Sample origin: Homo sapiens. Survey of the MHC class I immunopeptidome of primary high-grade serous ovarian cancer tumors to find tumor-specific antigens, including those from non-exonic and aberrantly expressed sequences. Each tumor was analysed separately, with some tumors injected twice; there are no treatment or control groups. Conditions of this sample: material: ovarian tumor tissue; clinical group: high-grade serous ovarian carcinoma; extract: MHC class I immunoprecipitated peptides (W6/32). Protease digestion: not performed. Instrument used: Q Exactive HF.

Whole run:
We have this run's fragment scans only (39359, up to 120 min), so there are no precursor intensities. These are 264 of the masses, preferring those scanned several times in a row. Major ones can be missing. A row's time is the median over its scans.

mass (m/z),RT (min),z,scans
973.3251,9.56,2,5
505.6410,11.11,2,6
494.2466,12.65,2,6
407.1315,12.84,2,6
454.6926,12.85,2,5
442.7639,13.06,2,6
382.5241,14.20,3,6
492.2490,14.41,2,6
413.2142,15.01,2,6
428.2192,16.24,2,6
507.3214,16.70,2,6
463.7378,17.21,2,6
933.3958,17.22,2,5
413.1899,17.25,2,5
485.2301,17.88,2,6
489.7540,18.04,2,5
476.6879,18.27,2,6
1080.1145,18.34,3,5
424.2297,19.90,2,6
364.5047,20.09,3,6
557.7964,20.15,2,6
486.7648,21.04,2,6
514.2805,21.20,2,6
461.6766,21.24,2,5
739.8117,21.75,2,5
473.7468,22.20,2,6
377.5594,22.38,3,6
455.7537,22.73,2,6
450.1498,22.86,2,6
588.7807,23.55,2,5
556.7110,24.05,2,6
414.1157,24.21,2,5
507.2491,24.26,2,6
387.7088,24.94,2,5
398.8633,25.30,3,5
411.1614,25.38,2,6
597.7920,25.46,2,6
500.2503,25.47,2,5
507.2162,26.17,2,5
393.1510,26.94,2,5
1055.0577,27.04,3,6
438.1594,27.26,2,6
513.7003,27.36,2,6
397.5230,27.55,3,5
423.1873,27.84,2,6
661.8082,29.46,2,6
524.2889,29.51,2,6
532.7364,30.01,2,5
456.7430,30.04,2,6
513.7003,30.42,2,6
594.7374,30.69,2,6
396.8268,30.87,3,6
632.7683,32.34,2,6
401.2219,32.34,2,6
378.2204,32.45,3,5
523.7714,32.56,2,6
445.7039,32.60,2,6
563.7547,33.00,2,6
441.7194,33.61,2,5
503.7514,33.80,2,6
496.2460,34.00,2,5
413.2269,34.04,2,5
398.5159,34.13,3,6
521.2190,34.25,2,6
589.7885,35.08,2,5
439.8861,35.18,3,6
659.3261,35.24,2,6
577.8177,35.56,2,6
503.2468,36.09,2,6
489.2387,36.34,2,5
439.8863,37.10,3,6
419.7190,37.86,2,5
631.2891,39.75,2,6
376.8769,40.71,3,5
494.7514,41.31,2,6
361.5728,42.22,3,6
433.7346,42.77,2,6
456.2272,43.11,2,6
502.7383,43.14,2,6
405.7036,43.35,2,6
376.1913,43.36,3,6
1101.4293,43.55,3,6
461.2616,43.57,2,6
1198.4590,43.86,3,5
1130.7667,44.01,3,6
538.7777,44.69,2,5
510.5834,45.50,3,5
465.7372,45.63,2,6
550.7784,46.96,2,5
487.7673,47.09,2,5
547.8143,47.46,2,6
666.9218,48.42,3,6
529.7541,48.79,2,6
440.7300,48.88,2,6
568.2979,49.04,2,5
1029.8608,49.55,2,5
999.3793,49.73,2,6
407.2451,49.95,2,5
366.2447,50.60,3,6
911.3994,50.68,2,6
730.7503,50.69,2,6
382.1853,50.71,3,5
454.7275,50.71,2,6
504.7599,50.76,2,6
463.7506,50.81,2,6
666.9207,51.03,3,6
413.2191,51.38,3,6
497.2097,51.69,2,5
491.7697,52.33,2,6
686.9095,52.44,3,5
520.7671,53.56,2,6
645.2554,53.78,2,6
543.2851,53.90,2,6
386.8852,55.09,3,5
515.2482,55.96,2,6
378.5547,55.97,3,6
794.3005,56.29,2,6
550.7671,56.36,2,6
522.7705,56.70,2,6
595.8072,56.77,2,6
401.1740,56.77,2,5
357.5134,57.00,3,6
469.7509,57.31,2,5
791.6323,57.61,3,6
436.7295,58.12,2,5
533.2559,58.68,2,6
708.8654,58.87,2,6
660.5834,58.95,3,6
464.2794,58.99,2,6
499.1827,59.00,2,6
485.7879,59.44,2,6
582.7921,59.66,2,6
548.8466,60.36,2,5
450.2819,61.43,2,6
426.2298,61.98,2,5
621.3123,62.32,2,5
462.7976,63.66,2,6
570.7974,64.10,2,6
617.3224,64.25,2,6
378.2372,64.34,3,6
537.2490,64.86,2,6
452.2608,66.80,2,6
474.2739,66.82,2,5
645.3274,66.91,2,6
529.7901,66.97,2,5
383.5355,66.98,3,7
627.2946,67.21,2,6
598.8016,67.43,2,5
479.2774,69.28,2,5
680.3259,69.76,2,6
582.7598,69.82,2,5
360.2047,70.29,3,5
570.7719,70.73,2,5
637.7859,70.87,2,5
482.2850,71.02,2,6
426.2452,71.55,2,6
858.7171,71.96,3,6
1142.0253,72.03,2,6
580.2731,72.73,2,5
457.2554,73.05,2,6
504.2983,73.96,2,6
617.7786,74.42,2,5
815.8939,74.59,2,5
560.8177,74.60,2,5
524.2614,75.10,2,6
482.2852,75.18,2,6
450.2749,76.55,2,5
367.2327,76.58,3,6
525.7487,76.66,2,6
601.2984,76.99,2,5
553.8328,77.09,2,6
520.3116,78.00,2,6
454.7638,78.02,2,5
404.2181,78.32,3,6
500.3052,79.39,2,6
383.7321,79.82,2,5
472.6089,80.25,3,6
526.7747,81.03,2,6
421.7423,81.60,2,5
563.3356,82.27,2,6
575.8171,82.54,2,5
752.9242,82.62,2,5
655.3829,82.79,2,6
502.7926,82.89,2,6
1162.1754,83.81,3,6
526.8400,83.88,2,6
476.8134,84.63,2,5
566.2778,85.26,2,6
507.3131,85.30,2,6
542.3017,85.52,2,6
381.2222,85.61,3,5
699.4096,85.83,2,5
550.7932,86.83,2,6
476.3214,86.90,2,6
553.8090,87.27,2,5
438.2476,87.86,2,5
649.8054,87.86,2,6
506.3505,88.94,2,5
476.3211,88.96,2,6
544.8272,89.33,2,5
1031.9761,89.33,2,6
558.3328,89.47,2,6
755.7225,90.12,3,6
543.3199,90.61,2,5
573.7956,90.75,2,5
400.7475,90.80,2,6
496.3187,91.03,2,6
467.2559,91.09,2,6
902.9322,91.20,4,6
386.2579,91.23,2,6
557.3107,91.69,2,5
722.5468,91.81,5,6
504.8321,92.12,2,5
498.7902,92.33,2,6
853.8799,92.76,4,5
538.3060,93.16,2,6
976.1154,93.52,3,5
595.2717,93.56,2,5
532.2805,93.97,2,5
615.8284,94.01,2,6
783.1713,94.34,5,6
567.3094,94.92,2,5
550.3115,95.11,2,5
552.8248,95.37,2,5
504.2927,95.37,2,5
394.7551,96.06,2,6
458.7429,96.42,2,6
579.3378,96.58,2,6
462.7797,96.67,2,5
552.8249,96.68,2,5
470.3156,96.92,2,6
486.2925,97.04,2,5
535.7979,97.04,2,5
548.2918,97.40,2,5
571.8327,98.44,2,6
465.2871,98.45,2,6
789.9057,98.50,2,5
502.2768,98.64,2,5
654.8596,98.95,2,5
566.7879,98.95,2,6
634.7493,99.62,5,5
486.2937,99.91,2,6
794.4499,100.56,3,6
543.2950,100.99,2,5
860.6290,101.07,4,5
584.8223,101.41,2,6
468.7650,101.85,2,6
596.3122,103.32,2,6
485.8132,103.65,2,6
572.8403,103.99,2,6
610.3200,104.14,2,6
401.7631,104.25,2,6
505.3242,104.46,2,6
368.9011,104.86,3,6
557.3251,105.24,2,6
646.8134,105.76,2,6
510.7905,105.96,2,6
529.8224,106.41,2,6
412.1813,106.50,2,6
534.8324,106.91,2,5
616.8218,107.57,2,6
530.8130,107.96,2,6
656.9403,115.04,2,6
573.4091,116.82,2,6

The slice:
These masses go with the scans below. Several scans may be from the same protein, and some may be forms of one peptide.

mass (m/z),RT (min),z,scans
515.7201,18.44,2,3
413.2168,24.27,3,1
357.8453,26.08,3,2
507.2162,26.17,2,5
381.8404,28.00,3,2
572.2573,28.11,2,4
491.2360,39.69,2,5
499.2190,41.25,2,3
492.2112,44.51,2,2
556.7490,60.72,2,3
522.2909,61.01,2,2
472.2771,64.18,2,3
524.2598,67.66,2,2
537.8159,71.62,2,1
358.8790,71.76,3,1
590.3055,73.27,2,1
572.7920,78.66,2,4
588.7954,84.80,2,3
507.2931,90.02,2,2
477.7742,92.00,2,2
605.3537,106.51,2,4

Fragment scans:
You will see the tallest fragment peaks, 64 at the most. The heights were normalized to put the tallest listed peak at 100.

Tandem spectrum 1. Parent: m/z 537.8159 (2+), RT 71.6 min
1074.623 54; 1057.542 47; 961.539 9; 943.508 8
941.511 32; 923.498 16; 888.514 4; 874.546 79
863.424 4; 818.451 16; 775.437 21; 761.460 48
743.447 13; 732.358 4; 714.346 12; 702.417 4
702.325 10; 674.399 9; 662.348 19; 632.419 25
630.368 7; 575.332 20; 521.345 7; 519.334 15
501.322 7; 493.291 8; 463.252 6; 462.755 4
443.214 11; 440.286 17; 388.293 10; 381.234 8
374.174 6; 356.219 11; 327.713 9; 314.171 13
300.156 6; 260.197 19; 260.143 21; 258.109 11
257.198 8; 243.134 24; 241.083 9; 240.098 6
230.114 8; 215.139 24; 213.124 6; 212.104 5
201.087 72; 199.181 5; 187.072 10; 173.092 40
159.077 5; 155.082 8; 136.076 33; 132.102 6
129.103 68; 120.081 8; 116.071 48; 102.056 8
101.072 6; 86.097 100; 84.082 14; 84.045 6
Matched peaks:
y1 +L: 132.102
y2 +K: 260.197
y3 +K: 388.293
y4 +M: 519.334
y5 +I: 632.419
y6 +E: 761.460
y6++: 381.234
y7 +I: 874.546
b2 +AE: 201.087
b3 +I: 314.171
b4 +E: 443.214
y4-H2O: 501.322
y6-H2O: 743.447
y8-H2O++: 493.291
a2: 173.092
precursor: 1074.623
internal IEI: 356.219
internal EIM: 374.174
E-H2O immonium: 84.045
K-NH3 immonium: 84.082
L/I immonium: 86.097
E immonium: 102.056
Candidate: AEIEIMKKL (very high)
From: Insulin-like growth factor 2 mRNA-binding protein 2 (IGF2BP2, Q9Y6M1)

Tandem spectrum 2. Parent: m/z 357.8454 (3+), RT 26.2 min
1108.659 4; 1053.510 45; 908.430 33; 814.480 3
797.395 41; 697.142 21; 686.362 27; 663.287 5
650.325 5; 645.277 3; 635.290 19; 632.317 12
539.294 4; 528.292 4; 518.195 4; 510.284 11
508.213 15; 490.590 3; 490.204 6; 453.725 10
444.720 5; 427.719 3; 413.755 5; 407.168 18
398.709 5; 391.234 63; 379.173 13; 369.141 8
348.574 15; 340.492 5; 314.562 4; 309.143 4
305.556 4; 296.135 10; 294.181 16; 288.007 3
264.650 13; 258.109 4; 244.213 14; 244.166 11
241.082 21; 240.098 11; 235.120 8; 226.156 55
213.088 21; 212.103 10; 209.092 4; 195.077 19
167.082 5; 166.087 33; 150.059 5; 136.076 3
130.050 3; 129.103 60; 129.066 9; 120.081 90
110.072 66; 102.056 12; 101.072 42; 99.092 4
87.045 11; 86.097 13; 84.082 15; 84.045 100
Matched peaks:
y1 +F: 166.087
y2 +K: 294.181
y3 +P: 391.234
y4 +H: 528.292
y4++: 264.650
y6 +GT: 686.362
b2 +QE: 258.109
b8++: 453.725
y4-H2O: 510.284
y7-NH3: 797.395
y7-H2O++: 398.709
b2-H2O: 240.098
b2-NH3: 241.082
b3-NH3: 369.141
b6-H2O: 663.287
b8-H2O++: 444.720
a1: 101.072
internal PK: 226.156
internal HP: 235.120
internal GTH: 296.135
E-H2O immonium: 84.045
K-NH3 immonium: 84.082
E immonium: 102.056
H immonium: 110.072
F immonium: 120.081
Candidate: QEQGTHPKF (very high)
From: Myosin-9 (MYH9, P35579)

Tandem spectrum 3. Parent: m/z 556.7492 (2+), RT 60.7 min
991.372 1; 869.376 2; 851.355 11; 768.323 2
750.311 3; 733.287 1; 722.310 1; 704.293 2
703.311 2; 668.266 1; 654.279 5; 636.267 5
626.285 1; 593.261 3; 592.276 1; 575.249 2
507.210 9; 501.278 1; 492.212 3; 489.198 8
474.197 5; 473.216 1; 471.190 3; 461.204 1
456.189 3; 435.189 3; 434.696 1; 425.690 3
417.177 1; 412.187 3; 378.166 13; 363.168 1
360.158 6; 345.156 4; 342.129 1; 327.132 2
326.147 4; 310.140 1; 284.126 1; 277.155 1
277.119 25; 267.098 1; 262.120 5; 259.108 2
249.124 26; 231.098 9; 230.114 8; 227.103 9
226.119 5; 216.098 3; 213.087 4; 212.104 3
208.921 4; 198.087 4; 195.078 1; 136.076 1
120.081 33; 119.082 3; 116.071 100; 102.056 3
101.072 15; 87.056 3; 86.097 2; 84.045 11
Matched peaks:
y1 +P: 116.071
b2 +FE: 277.119
b3 +T: 378.166
b4 +E: 507.210
b5 +F: 654.279
b6 +N: 768.323
b7 +T: 869.376
y2-H2O: 226.119
y2-NH3: 227.103
b2-H2O: 259.108
b3-H2O: 360.158
b4-H2O: 489.198
b5-H2O: 636.267
b6-H2O: 750.311
b7-H2O: 851.355
a2: 249.124
a5: 626.285
internal NT-H2O: 198.087
internal TQ-H2O: 212.104
internal ET-H2O: 213.087
internal NT: 216.098
internal TQ: 230.114
internal ET: 231.098
internal FN: 262.120
internal FNT-H2O: 345.156
internal FNT: 363.168
internal TEFN: 492.212
E-H2O immonium: 84.045
N immonium: 87.056
Q immonium: 101.072
E immonium: 102.056
F immonium: 120.081
Candidate: FETEFNTQP (very high)
From: Protein ILRUN (ILRUN, Q9H6K1)

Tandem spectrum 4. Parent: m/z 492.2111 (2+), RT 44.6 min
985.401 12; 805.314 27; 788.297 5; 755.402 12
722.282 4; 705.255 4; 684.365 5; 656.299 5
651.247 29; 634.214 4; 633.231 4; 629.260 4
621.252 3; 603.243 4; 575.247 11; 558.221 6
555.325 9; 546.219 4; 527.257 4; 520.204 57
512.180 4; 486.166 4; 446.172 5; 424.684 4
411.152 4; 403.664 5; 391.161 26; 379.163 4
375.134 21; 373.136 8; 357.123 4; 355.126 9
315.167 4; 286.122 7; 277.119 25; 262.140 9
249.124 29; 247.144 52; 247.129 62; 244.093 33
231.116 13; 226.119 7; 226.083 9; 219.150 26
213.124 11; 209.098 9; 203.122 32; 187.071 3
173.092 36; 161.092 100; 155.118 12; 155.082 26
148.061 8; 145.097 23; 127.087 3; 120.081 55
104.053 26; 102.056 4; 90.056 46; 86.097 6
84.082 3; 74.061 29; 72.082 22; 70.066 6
Matched peaks:
y1 +A: 90.056
y2 +A: 161.092
y3 +T: 262.140
b2 +FE: 277.119
b3 +N: 391.161
b4 +E: 520.204
b5 +M: 651.247
b6 +A: 722.282
y4-H2O: 315.167
y6-H2O: 575.247
b5-H2O: 633.231
b5-NH3: 634.214
b6-NH3: 705.255
b7-H2O: 805.314
a2: 249.124
internal AT-CO: 145.097
internal AT-H2O: 155.082
internal AT: 173.092
internal EN-H2O: 226.083
internal EN: 244.093
internal ENE-H2O: 355.126
internal NEM-H2O: 357.123
internal ENE: 373.136
internal NEM: 375.134
internal NEMA: 446.172
T immonium: 74.061
E immonium: 102.056
M immonium: 104.053
F immonium: 120.081
Candidate: FENEMATAA (very high)
From: Actin, alpha cardiac muscle 1 (ACTC1, P68032) (or a close relative)

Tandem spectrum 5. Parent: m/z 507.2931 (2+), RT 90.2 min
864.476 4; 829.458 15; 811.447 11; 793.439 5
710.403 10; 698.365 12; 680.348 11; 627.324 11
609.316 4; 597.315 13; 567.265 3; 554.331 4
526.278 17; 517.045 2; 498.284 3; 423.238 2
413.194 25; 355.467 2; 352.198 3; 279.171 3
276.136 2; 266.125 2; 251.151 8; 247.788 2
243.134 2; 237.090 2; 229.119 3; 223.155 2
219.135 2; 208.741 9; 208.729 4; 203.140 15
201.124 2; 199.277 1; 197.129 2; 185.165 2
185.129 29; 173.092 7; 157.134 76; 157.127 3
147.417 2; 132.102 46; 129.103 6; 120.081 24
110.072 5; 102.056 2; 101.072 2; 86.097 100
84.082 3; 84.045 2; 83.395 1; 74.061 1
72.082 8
Matched peaks:
y1 +L: 132.102
y2 +A: 203.140
y5 +HIT: 554.331
y7 +FQ: 829.458
b2 +AL: 185.129
b5 +FQH: 597.315
b6 +I: 710.403
b7 +T: 811.447
b7-H2O: 793.439
b8-H2O: 864.476
a2: 157.134
precursor-H2O++: 498.284
internal TA: 173.092
internal HI-CO: 223.155
internal HI: 251.151
internal QH: 266.125
internal FQ: 276.136
internal HIT: 352.198
internal FQH: 413.194
internal HITA: 423.238
internal LFQH: 526.278
T immonium: 74.061
Q-NH3 immonium: 84.045
L/I immonium: 86.097
Q immonium: 101.072
H immonium: 110.072
F immonium: 120.081
Candidate: ALFQHITAL (very high)
From: JNK1/MAPK8-associated membrane protein (JKAMP, Q9P055)

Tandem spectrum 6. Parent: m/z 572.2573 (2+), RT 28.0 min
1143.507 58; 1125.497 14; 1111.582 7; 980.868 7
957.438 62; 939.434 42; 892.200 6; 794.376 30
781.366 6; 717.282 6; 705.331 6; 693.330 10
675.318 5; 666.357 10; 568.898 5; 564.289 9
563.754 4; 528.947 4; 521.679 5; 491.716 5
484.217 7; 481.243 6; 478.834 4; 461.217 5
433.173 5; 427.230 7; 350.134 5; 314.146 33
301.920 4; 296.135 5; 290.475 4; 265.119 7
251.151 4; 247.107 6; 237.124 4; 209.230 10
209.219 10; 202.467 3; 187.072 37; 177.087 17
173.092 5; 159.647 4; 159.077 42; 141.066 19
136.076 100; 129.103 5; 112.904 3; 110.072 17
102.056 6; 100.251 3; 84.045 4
Matched peaks:
y2 +SA: 177.087
y3 +H: 314.146
y4 +L: 427.230
y5 +H: 564.289
y6 +E: 693.330
y7 +T: 794.376
y8 +Y: 957.438
b2 +GE: 187.072
b3 +Y: 350.134
b6 +TEH: 717.282
b8++ +LH: 484.217
y3-H2O: 296.135
y6-H2O: 675.318
y8-H2O: 939.434
b4-H2O: 433.173
a2: 159.077
precursor: 1143.507
internal YT-CO: 237.124
internal YT-H2O: 247.107
internal HL: 251.151
internal YT: 265.119
internal TEHL: 481.243
E-H2O immonium: 84.045
E immonium: 102.056
H immonium: 110.072
Y immonium: 136.076
Candidate: GEYTEHLHSA (very high)
From: Transcription factor CP2-like protein 1 (TFCP2L1, Q9NZI6) (or a close relative)

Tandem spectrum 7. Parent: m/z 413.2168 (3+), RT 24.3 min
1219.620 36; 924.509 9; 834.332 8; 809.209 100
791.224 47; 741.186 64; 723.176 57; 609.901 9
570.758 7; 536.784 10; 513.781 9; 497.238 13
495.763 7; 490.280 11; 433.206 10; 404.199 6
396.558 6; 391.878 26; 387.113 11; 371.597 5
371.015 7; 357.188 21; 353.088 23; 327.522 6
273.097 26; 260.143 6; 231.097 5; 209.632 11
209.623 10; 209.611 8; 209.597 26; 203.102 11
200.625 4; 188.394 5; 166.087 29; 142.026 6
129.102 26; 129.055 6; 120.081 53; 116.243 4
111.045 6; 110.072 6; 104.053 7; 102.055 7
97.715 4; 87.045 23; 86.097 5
Matched peaks: none
Candidate: unidentified

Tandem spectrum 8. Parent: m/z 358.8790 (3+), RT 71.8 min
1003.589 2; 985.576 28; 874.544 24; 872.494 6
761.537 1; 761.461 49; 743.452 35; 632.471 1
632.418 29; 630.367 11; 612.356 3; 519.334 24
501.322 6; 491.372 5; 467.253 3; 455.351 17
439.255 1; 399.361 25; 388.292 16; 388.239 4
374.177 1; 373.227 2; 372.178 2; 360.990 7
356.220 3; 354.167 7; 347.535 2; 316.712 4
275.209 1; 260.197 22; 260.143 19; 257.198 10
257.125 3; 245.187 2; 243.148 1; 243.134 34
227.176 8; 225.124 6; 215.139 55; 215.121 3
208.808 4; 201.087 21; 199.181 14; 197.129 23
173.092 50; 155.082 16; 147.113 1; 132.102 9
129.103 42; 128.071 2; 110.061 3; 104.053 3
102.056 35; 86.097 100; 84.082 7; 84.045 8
The same neutral mass as scan 1, at another charge and at about the same time. Shared peaks include that scan's b2, y1, y2, y3, y4, y5, y6 and y7.
Matched peaks:
y1 +L: 132.102
y2 +K: 260.197
y3 +K: 388.292
y4 +M: 519.334
y5 +I: 632.418
y5++: 316.712
y6 +E: 761.461
y7 +I: 874.544
y8 +E: 1003.589
b2 +AE: 201.087
y4-H2O: 501.322
y6-H2O: 743.452
y8-H2O: 985.576
a2: 173.092
internal EI-CO: 215.139
internal EI-H2O: 225.124
internal EI: 243.134
internal KK: 257.198
internal MK: 260.143
internal EIE-H2O: 354.167
internal IEI: 356.220
internal EIE: 372.178
internal IMK: 373.227
internal EIM: 374.177
internal MKK: 388.239
E-H2O immonium: 84.045
K-NH3 immonium: 84.082
L/I immonium: 86.097
E immonium: 102.056
M immonium: 104.053
Candidate: AEIEIMKKL (very high)
From: Insulin-like growth factor 2 mRNA-binding protein 2 (IGF2BP2, Q9Y6M1)

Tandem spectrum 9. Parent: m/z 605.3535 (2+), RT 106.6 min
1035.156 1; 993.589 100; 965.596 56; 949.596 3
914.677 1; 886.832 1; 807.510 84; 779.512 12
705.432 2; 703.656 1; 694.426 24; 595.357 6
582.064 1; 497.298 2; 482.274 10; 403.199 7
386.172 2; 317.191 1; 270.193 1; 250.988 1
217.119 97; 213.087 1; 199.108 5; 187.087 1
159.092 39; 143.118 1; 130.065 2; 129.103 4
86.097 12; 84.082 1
Matched peaks:
y2 +PT: 217.119
y3 +W: 403.199
b2 +RI: 270.193
b4 +PD: 482.274
b5 +I: 595.357
b6 +V: 694.426
b7 +L: 807.510
b8 +W: 993.589
b8++: 497.298
y2-H2O: 199.108
a7: 779.512
a8: 965.596
internal PD: 213.087
L/I immonium: 86.097
W immonium: 159.092
Candidate: RIPDIVLWPT (very high)
From: Alkyldihydroxyacetonephosphate synthase, peroxisomal (AGPS, O00116)

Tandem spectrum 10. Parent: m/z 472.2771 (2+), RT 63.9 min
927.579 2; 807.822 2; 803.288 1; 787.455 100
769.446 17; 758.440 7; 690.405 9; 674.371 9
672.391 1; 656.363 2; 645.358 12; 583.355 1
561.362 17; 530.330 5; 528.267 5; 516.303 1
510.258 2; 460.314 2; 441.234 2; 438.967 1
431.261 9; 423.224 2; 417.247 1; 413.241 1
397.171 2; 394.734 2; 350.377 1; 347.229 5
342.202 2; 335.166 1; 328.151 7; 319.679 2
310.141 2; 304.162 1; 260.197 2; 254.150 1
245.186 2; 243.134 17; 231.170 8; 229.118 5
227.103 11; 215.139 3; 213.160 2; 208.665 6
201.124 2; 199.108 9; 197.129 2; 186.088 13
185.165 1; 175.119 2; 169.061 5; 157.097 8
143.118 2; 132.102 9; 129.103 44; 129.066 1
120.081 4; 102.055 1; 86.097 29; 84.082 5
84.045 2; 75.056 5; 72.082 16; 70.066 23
Matched peaks:
y1 +L: 132.102
y2 +K: 260.197
y3 +S: 347.229
y4 +I: 460.314
y5 +T: 561.362
y6 +E: 690.405
y7 +P: 787.455
b2 +GV: 157.097
b3 +P: 254.150
y6-H2O: 672.391
y7-H2O: 769.446
a2: 129.103
internal VP: 197.129
internal PE-CO: 199.108
internal IS: 201.124
internal TI: 215.139
internal PE: 227.103
internal PET-H2O: 310.141
internal PET: 328.151
internal PETI: 441.234
internal PETIS: 528.267
internal PETISK: 656.363
P immonium: 70.066
V immonium: 72.082
E-H2O immonium: 84.045
K-NH3 immonium: 84.082
L/I immonium: 86.097
E immonium: 102.055
Candidate: GVPETISKL (very high)
From: Phospholipid-transporting ATPase IC (ATP8B1, O43520) (or a close relative)

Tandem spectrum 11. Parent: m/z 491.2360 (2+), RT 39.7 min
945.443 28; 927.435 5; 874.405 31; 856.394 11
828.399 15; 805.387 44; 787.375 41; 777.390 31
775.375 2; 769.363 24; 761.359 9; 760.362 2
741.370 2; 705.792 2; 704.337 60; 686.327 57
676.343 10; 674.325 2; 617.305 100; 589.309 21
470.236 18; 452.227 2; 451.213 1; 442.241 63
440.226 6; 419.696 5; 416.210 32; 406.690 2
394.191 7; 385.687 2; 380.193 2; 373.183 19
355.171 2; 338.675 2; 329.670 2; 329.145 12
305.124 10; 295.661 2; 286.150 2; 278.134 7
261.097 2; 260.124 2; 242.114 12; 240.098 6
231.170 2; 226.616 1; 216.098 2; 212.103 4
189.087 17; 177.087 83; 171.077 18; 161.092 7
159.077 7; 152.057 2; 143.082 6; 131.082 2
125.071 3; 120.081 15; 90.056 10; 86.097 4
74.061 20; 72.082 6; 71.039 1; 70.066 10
Matched peaks:
y1 +A: 90.056
y2 +S: 177.087
y3 +T: 278.134
b2 +RE: 286.150
b3 +S: 373.183
b4 +P: 470.236
b5 +F: 617.305
b6 +S: 704.337
b7 +T: 805.387
y2-H2O: 159.077
y3-H2O: 260.124
b3-H2O: 355.171
b4-H2O: 452.227
b4-H2O++: 226.616
b6-H2O: 686.327
b7-H2O: 787.375
b7-H2O++: 394.191
b8-H2O: 874.405
a4: 442.241
a5: 589.309
a6: 676.343
a7: 777.390
internal ST-CO: 161.092
internal ST-H2O: 171.077
internal ST: 189.087
P immonium: 70.066
T immonium: 74.061
F immonium: 120.081
Candidate: RESPFSTSA (very high)
From: Exportin-1 (XPO1, O14980)

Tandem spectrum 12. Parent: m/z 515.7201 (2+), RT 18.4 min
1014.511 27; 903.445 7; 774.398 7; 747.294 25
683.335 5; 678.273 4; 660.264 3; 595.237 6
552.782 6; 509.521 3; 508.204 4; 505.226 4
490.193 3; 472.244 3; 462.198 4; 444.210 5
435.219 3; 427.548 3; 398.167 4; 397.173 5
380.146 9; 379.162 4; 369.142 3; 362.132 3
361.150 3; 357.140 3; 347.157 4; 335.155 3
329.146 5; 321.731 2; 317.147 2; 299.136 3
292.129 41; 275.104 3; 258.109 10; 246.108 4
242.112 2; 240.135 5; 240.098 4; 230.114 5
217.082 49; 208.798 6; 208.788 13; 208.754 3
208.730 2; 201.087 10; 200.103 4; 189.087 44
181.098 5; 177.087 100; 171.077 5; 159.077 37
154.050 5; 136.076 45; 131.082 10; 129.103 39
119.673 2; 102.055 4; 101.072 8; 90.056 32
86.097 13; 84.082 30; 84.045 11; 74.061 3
Matched peaks:
y1 +A: 90.056
y2 +S: 177.087
y4 +SA: 335.155
b2 +SE: 217.082
b3 +Y: 380.146
b4 +Q: 508.204
b5 +S: 595.237
y2-H2O: 159.077
y3-H2O: 230.114
y4-H2O: 317.147
y6-H2O: 505.226
b3-H2O: 362.132
b4-H2O: 490.193
b6-H2O: 678.273
a2: 189.087
internal SAS: 246.108
internal YQ: 292.129
internal STSA: 347.157
internal YQS-H2O: 361.150
internal YQS: 379.162
T immonium: 74.061
E-H2O immonium: 84.045
Q immonium: 101.072
E immonium: 102.055
Y immonium: 136.076
Candidate: SEYQSTSASA (very high)
From: E3 ubiquitin-protein ligase MARCHF7 (MARCHF7, Q9H992)

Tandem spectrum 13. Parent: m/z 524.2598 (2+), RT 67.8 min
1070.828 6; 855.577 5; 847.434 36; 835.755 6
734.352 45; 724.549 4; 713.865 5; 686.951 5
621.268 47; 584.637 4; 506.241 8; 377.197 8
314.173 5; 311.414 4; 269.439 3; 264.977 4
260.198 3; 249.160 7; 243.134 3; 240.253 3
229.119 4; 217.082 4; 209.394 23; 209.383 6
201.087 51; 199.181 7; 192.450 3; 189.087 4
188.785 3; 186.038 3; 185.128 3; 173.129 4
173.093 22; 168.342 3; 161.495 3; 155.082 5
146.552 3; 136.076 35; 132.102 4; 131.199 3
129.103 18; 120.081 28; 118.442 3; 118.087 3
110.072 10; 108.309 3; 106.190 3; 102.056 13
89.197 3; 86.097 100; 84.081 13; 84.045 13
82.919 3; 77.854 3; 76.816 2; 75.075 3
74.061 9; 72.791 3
Matched peaks:
y3 +MRA: 377.197
y4 +E: 506.241
y5 +D: 621.268
y6 +L: 734.352
y7 +I: 847.434
b2 +AE: 201.087
b3 +I: 314.173
a2: 173.093
internal LD: 229.119
internal EI: 243.134
E-H2O immonium: 84.045
L/I immonium: 86.097
E immonium: 102.056
Candidate: AEILDEMRA (very high)
From: 2'-5'-oligoadenylate synthase 3 (OAS3, Q9Y6K5)

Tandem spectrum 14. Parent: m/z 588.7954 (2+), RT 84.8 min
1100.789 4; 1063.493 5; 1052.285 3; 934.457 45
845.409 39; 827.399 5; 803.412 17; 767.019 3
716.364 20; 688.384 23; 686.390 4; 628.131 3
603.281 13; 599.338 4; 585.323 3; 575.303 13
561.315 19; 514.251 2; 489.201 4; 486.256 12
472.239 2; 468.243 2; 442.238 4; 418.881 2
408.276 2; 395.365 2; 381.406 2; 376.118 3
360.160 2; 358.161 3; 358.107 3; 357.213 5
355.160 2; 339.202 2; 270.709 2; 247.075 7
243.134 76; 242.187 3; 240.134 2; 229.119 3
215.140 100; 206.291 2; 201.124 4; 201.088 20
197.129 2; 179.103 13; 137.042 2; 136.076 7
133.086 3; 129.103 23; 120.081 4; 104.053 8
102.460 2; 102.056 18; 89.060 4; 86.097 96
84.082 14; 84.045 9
Matched peaks:
y5: 575.303
y6 +L: 688.384
y7 +D: 803.412
y8 +M: 934.457
y9 +E: 1063.493
b2 +LE: 243.134
b4 +MD: 489.201
b7 +LKD: 845.409
y2-H2O: 201.088
b7-H2O: 827.399
a2: 215.140
internal DL-CO: 201.124
internal DL: 229.119
internal LK: 242.187
internal MD: 247.075
internal DLK: 357.213
internal EMD-H2O: 358.107
internal DLE: 358.161
internal MDL: 360.160
internal EMD: 376.118
internal DLKD: 472.239
internal KDLE: 486.256
E-H2O immonium: 84.045
K-NH3 immonium: 84.082
L/I immonium: 86.097
E immonium: 102.056
M immonium: 104.053
Candidate: LEMDLKDLEA (very high)
From: Myosin-9 (MYH9, P35579)

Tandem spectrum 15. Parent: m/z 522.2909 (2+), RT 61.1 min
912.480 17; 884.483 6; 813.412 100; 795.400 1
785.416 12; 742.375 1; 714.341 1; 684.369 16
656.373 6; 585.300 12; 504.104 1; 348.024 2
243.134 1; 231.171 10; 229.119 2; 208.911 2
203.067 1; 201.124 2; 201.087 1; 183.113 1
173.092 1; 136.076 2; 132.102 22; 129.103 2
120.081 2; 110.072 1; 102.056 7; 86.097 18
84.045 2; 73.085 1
Matched peaks:
y1 +L: 132.102
y2 +V: 231.171
b5: 585.300
b6 +V: 684.369
b7 +E: 813.412
b8 +V: 912.480
b7-H2O: 795.400
a6: 656.373
a7: 785.416
a8: 884.483
internal EV-CO: 201.124
internal EV: 229.119
E-H2O immonium: 84.045
L/I immonium: 86.097
E immonium: 102.056
Candidate: AVREEVEVL (very high)
From: TSC22 domain family protein 1 (TSC22D1, Q15714) (or a close relative)

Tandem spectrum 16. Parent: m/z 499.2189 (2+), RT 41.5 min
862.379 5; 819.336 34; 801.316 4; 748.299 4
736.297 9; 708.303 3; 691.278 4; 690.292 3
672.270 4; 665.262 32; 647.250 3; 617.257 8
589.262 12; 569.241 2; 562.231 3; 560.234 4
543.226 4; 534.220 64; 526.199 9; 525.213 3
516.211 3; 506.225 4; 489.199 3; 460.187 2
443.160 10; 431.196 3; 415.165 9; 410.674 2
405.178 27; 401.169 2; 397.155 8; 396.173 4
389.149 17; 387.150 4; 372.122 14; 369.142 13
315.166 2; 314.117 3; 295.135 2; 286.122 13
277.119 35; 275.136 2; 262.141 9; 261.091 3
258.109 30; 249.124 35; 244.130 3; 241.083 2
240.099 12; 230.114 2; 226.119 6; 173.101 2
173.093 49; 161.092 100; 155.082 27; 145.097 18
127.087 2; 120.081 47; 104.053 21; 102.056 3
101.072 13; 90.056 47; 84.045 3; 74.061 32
Matched peaks:
y1 +A: 90.056
y2 +A: 161.092
y3 +T: 262.141
b2 +FE: 277.119
b3 +Q: 405.178
b4 +E: 534.220
b5 +M: 665.262
b6 +A: 736.297
y3-H2O: 244.130
y4-H2O: 315.166
b4-H2O: 516.211
b5-H2O: 647.250
b7-H2O: 819.336
a2: 249.124
a4: 506.225
a6: 708.303
internal AT-CO: 145.097
internal AT-H2O: 155.082
internal AT: 173.093
internal EQ-CO: 230.114
internal EQ-H2O: 240.099
internal EQ: 258.109
internal EM: 261.091
internal EQE-H2O: 369.142
internal EQE: 387.150
internal QEM: 389.149
internal QEMA: 460.187
T immonium: 74.061
E-H2O immonium: 84.045
Q immonium: 101.072
E immonium: 102.056
M immonium: 104.053
F immonium: 120.081
Candidate: FEQEMATAA (very high)
From: Actin, cytoplasmic 1 (ACTB, P60709) (or a close relative)

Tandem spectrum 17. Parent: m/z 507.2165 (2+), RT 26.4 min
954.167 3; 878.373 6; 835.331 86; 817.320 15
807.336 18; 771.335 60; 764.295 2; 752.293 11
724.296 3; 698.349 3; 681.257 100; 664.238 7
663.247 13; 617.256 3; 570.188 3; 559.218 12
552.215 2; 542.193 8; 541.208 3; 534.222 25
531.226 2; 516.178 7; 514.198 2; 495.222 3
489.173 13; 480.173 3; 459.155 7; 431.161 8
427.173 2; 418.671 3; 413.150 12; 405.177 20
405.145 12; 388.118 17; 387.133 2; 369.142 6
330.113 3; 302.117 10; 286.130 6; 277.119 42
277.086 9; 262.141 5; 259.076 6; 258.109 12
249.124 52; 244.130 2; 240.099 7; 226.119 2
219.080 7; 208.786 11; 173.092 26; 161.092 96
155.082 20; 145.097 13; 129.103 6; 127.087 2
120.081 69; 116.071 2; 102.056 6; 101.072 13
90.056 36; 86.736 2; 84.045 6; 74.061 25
Against scan 16, this peptide measures about 16.00 Da heavier. Shared peaks include scan 16's b2, b3, b4, y1, y2 and y3. Shifted by that mass: scan 16's b5 to 681.257, b6 to 752.293.
Matched peaks:
y1 +A: 90.056
y2 +A: 161.092
y3 +T: 262.141
b2 +FE: 277.119
b3 +Q: 405.177
b4 +E: 534.222
b5 +M(ox): 681.257
b6 +A: 752.293
y3-H2O: 244.130
b5-CH4SO: 617.256
b5-H2O: 663.247
b7-H2O: 835.331
a2: 249.124
a6: 724.296
internal AT-CO: 145.097
internal AT-H2O: 155.082
internal AT: 173.092
internal M(ox)A: 219.080
internal EQ-H2O: 240.099
internal EQ: 258.109
internal EM(ox)-H2O: 259.076
internal EM(ox): 277.086
internal QEM(ox)-H2O: 387.133
internal QEM(ox): 405.145
T immonium: 74.061
E-H2O immonium: 84.045
Q immonium: 101.072
E immonium: 102.056
F immonium: 120.081
Candidate: FEQEM(ox)ATAA (very high)
From: Actin, cytoplasmic 1 (ACTB, P60709) (or a close relative)

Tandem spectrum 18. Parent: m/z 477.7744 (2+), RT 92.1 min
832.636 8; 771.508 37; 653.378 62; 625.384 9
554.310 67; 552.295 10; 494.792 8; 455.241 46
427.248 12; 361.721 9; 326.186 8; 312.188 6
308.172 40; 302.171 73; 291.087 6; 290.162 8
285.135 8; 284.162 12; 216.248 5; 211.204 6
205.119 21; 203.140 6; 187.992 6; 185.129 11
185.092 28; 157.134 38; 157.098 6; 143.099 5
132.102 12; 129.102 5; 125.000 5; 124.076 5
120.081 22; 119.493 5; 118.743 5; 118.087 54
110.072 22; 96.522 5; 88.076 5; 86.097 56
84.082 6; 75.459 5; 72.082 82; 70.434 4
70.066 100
Matched peaks:
y1 +V: 118.087
y2 +S: 205.119
y3 +P: 302.171
b3 +GLH: 308.172
b4 +F: 455.241
b5 +V: 554.310
b6 +V: 653.378
y3-H2O: 284.162
b3-H2O: 290.162
a4: 427.248
a6: 625.384
internal PS-CO: 157.098
internal PS: 185.092
internal HF: 285.135
P immonium: 70.066
V immonium: 72.082
L/I immonium: 86.097
H immonium: 110.072
F immonium: 120.081
Candidate: GLHFVVPSV (very high)
From: Transcription initiation factor TFIID subunit 2 (TAF2, Q6P1X5)

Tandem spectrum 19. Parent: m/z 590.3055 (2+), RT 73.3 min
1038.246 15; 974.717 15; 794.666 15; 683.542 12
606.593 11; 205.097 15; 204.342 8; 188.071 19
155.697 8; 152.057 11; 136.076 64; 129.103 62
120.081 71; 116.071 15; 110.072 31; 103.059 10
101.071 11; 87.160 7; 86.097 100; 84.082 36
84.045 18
Matched peaks: none
Candidate: unknown

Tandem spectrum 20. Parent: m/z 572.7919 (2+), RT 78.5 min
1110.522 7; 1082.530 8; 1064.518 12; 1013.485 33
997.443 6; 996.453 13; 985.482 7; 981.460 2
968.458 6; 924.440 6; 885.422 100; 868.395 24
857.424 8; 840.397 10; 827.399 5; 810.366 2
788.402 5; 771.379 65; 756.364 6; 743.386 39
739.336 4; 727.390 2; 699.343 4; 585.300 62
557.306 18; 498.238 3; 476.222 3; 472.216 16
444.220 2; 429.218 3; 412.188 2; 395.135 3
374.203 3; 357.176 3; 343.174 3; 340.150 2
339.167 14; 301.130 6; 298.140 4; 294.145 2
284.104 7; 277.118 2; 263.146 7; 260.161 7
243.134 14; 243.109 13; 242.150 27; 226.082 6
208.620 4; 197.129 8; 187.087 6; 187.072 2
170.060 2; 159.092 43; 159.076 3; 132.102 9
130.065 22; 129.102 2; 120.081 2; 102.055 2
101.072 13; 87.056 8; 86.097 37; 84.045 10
Matched peaks:
y1 +I: 132.102
y2 +Q: 260.161
y3 +N: 374.203
b2 +GE: 187.072
b3 +R: 343.174
b4 +E: 472.216
b5 +I: 585.300
b6 +W: 771.379
b7 +N: 885.422
b8 +Q: 1013.485
y2-H2O: 242.150
y2-NH3: 243.134
y3-NH3: 357.176
b7-NH3: 868.395
b8-NH3: 996.453
b8-H2O++: 498.238
a2: 159.076
a4: 444.220
a5: 557.306
a6: 743.386
a7: 857.424
a8: 985.482
internal NQ: 243.109
internal WN: 301.130
E-H2O immonium: 84.045
L/I immonium: 86.097
N immonium: 87.056
Q immonium: 101.072
E immonium: 102.055
W immonium: 159.092
Candidate: GEREIWNQI (very high)
From: CYFIP-related Rac1 interactor A (CYRIA, Q9H0Q0)

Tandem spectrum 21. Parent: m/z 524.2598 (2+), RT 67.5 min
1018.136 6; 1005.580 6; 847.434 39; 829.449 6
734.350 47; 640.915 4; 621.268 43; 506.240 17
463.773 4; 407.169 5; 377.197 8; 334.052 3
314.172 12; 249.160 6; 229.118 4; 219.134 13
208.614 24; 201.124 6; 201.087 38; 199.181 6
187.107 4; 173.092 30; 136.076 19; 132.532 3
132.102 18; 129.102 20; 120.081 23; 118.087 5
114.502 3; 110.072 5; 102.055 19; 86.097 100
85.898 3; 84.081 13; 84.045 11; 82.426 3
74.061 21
Same precursor as scan 13 and at about the same time. The peaks in common include that scan's b2, b3, y3, y4, y5, y6 and y7.
Matched peaks:
y3 +MRA: 377.197
y4 +E: 506.240
y5 +D: 621.268
y6 +L: 734.350
y7 +I: 847.434
b2 +AE: 201.087
b3 +I: 314.172
a2: 173.092
internal LD-CO: 201.124
internal LD: 229.118
E-H2O immonium: 84.045
L/I immonium: 86.097
E immonium: 102.055
Candidate: AEILDEMRA (very high)
From: 2'-5'-oligoadenylate synthase 3 (OAS3, Q9Y6K5)

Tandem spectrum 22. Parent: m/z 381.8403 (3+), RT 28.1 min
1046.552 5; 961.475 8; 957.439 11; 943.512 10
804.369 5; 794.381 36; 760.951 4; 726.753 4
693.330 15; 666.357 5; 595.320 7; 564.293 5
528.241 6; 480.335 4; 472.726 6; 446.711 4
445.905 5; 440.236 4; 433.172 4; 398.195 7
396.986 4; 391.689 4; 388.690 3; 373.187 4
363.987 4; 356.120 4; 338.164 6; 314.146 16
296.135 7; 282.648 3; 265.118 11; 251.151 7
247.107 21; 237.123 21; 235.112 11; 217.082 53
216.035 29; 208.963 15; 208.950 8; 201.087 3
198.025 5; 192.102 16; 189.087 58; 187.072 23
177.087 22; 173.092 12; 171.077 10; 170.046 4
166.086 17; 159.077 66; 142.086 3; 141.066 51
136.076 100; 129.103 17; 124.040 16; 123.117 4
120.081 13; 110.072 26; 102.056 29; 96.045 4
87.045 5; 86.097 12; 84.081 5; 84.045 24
Same neutral mass as scan 6, at another charge and at about the same time. Shared peaks include scan 6's b2, y2, y3, y5, y6, y7 and y8.
Matched peaks:
y2 +SA: 177.087
y3 +H: 314.146
y5 +HL: 564.293
y5++: 282.648
y6 +E: 693.330
y7 +T: 794.381
y8 +Y: 957.439
b2 +GE: 187.072
y3-H2O: 296.135
y6-H2O++: 338.164
y7-H2O++: 388.690
b4-H2O: 433.172
a2: 159.077
E-H2O immonium: 84.045
L/I immonium: 86.097
E immonium: 102.056
H immonium: 110.072
Y immonium: 136.076
Candidate: GEYTEHLHSA (very high)
From: Transcription factor CP2-like protein 1 (TFCP2L1, Q9NZI6) (or a close relative)

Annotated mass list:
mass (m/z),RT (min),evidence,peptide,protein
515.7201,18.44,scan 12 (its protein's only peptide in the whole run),SEYQSTSASA,MARCHF7 (rests on one peptide)
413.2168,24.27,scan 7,unassigned,-
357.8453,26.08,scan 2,QEQGTHPKF,MYH9
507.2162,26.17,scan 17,FEQEM(ox)ATAA,ACTB (or a close relative)
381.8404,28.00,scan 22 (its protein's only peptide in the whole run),GEYTEHLHSA,TFCP2L1 (or a close relative) (rests on one peptide)
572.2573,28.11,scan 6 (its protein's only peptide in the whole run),GEYTEHLHSA,TFCP2L1 (or a close relative) (rests on one peptide)
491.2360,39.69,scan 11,RESPFSTSA,XPO1
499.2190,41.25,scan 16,FEQEMATAA,ACTB (or a close relative)
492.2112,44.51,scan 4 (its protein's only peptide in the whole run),FENEMATAA,ACTC1 (or a close relative) (rests on one peptide)
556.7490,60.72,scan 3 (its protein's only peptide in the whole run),FETEFNTQP,ILRUN (rests on one peptide)
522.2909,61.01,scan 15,AVREEVEVL,TSC22D1 (or a close relative)
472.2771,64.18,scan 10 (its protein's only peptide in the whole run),GVPETISKL,ATP8B1 (or a close relative) (rests on one peptide)
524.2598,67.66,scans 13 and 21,AEILDEMRA,OAS3
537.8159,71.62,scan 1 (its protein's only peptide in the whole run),AEIEIMKKL,IGF2BP2 (rests on one peptide)
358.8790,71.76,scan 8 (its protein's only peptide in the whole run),AEIEIMKKL,IGF2BP2 (rests on one peptide)
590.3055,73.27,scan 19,unassigned,-
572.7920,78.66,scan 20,GEREIWNQI,CYRIA
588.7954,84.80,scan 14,LEMDLKDLEA,MYH9
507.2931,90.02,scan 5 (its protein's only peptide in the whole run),ALFQHITAL,JKAMP (rests on one peptide)
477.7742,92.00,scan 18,GLHFVVPSV,TAF2
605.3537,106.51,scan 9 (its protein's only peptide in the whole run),RIPDIVLWPT,AGPS (rests on one peptide)

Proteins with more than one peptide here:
- Scans 2 and 14: 2 peptides of Myosin-9 (MYH9, P35579). These scans cover residues 548-556 and 1615-1624 of its 1960 residues.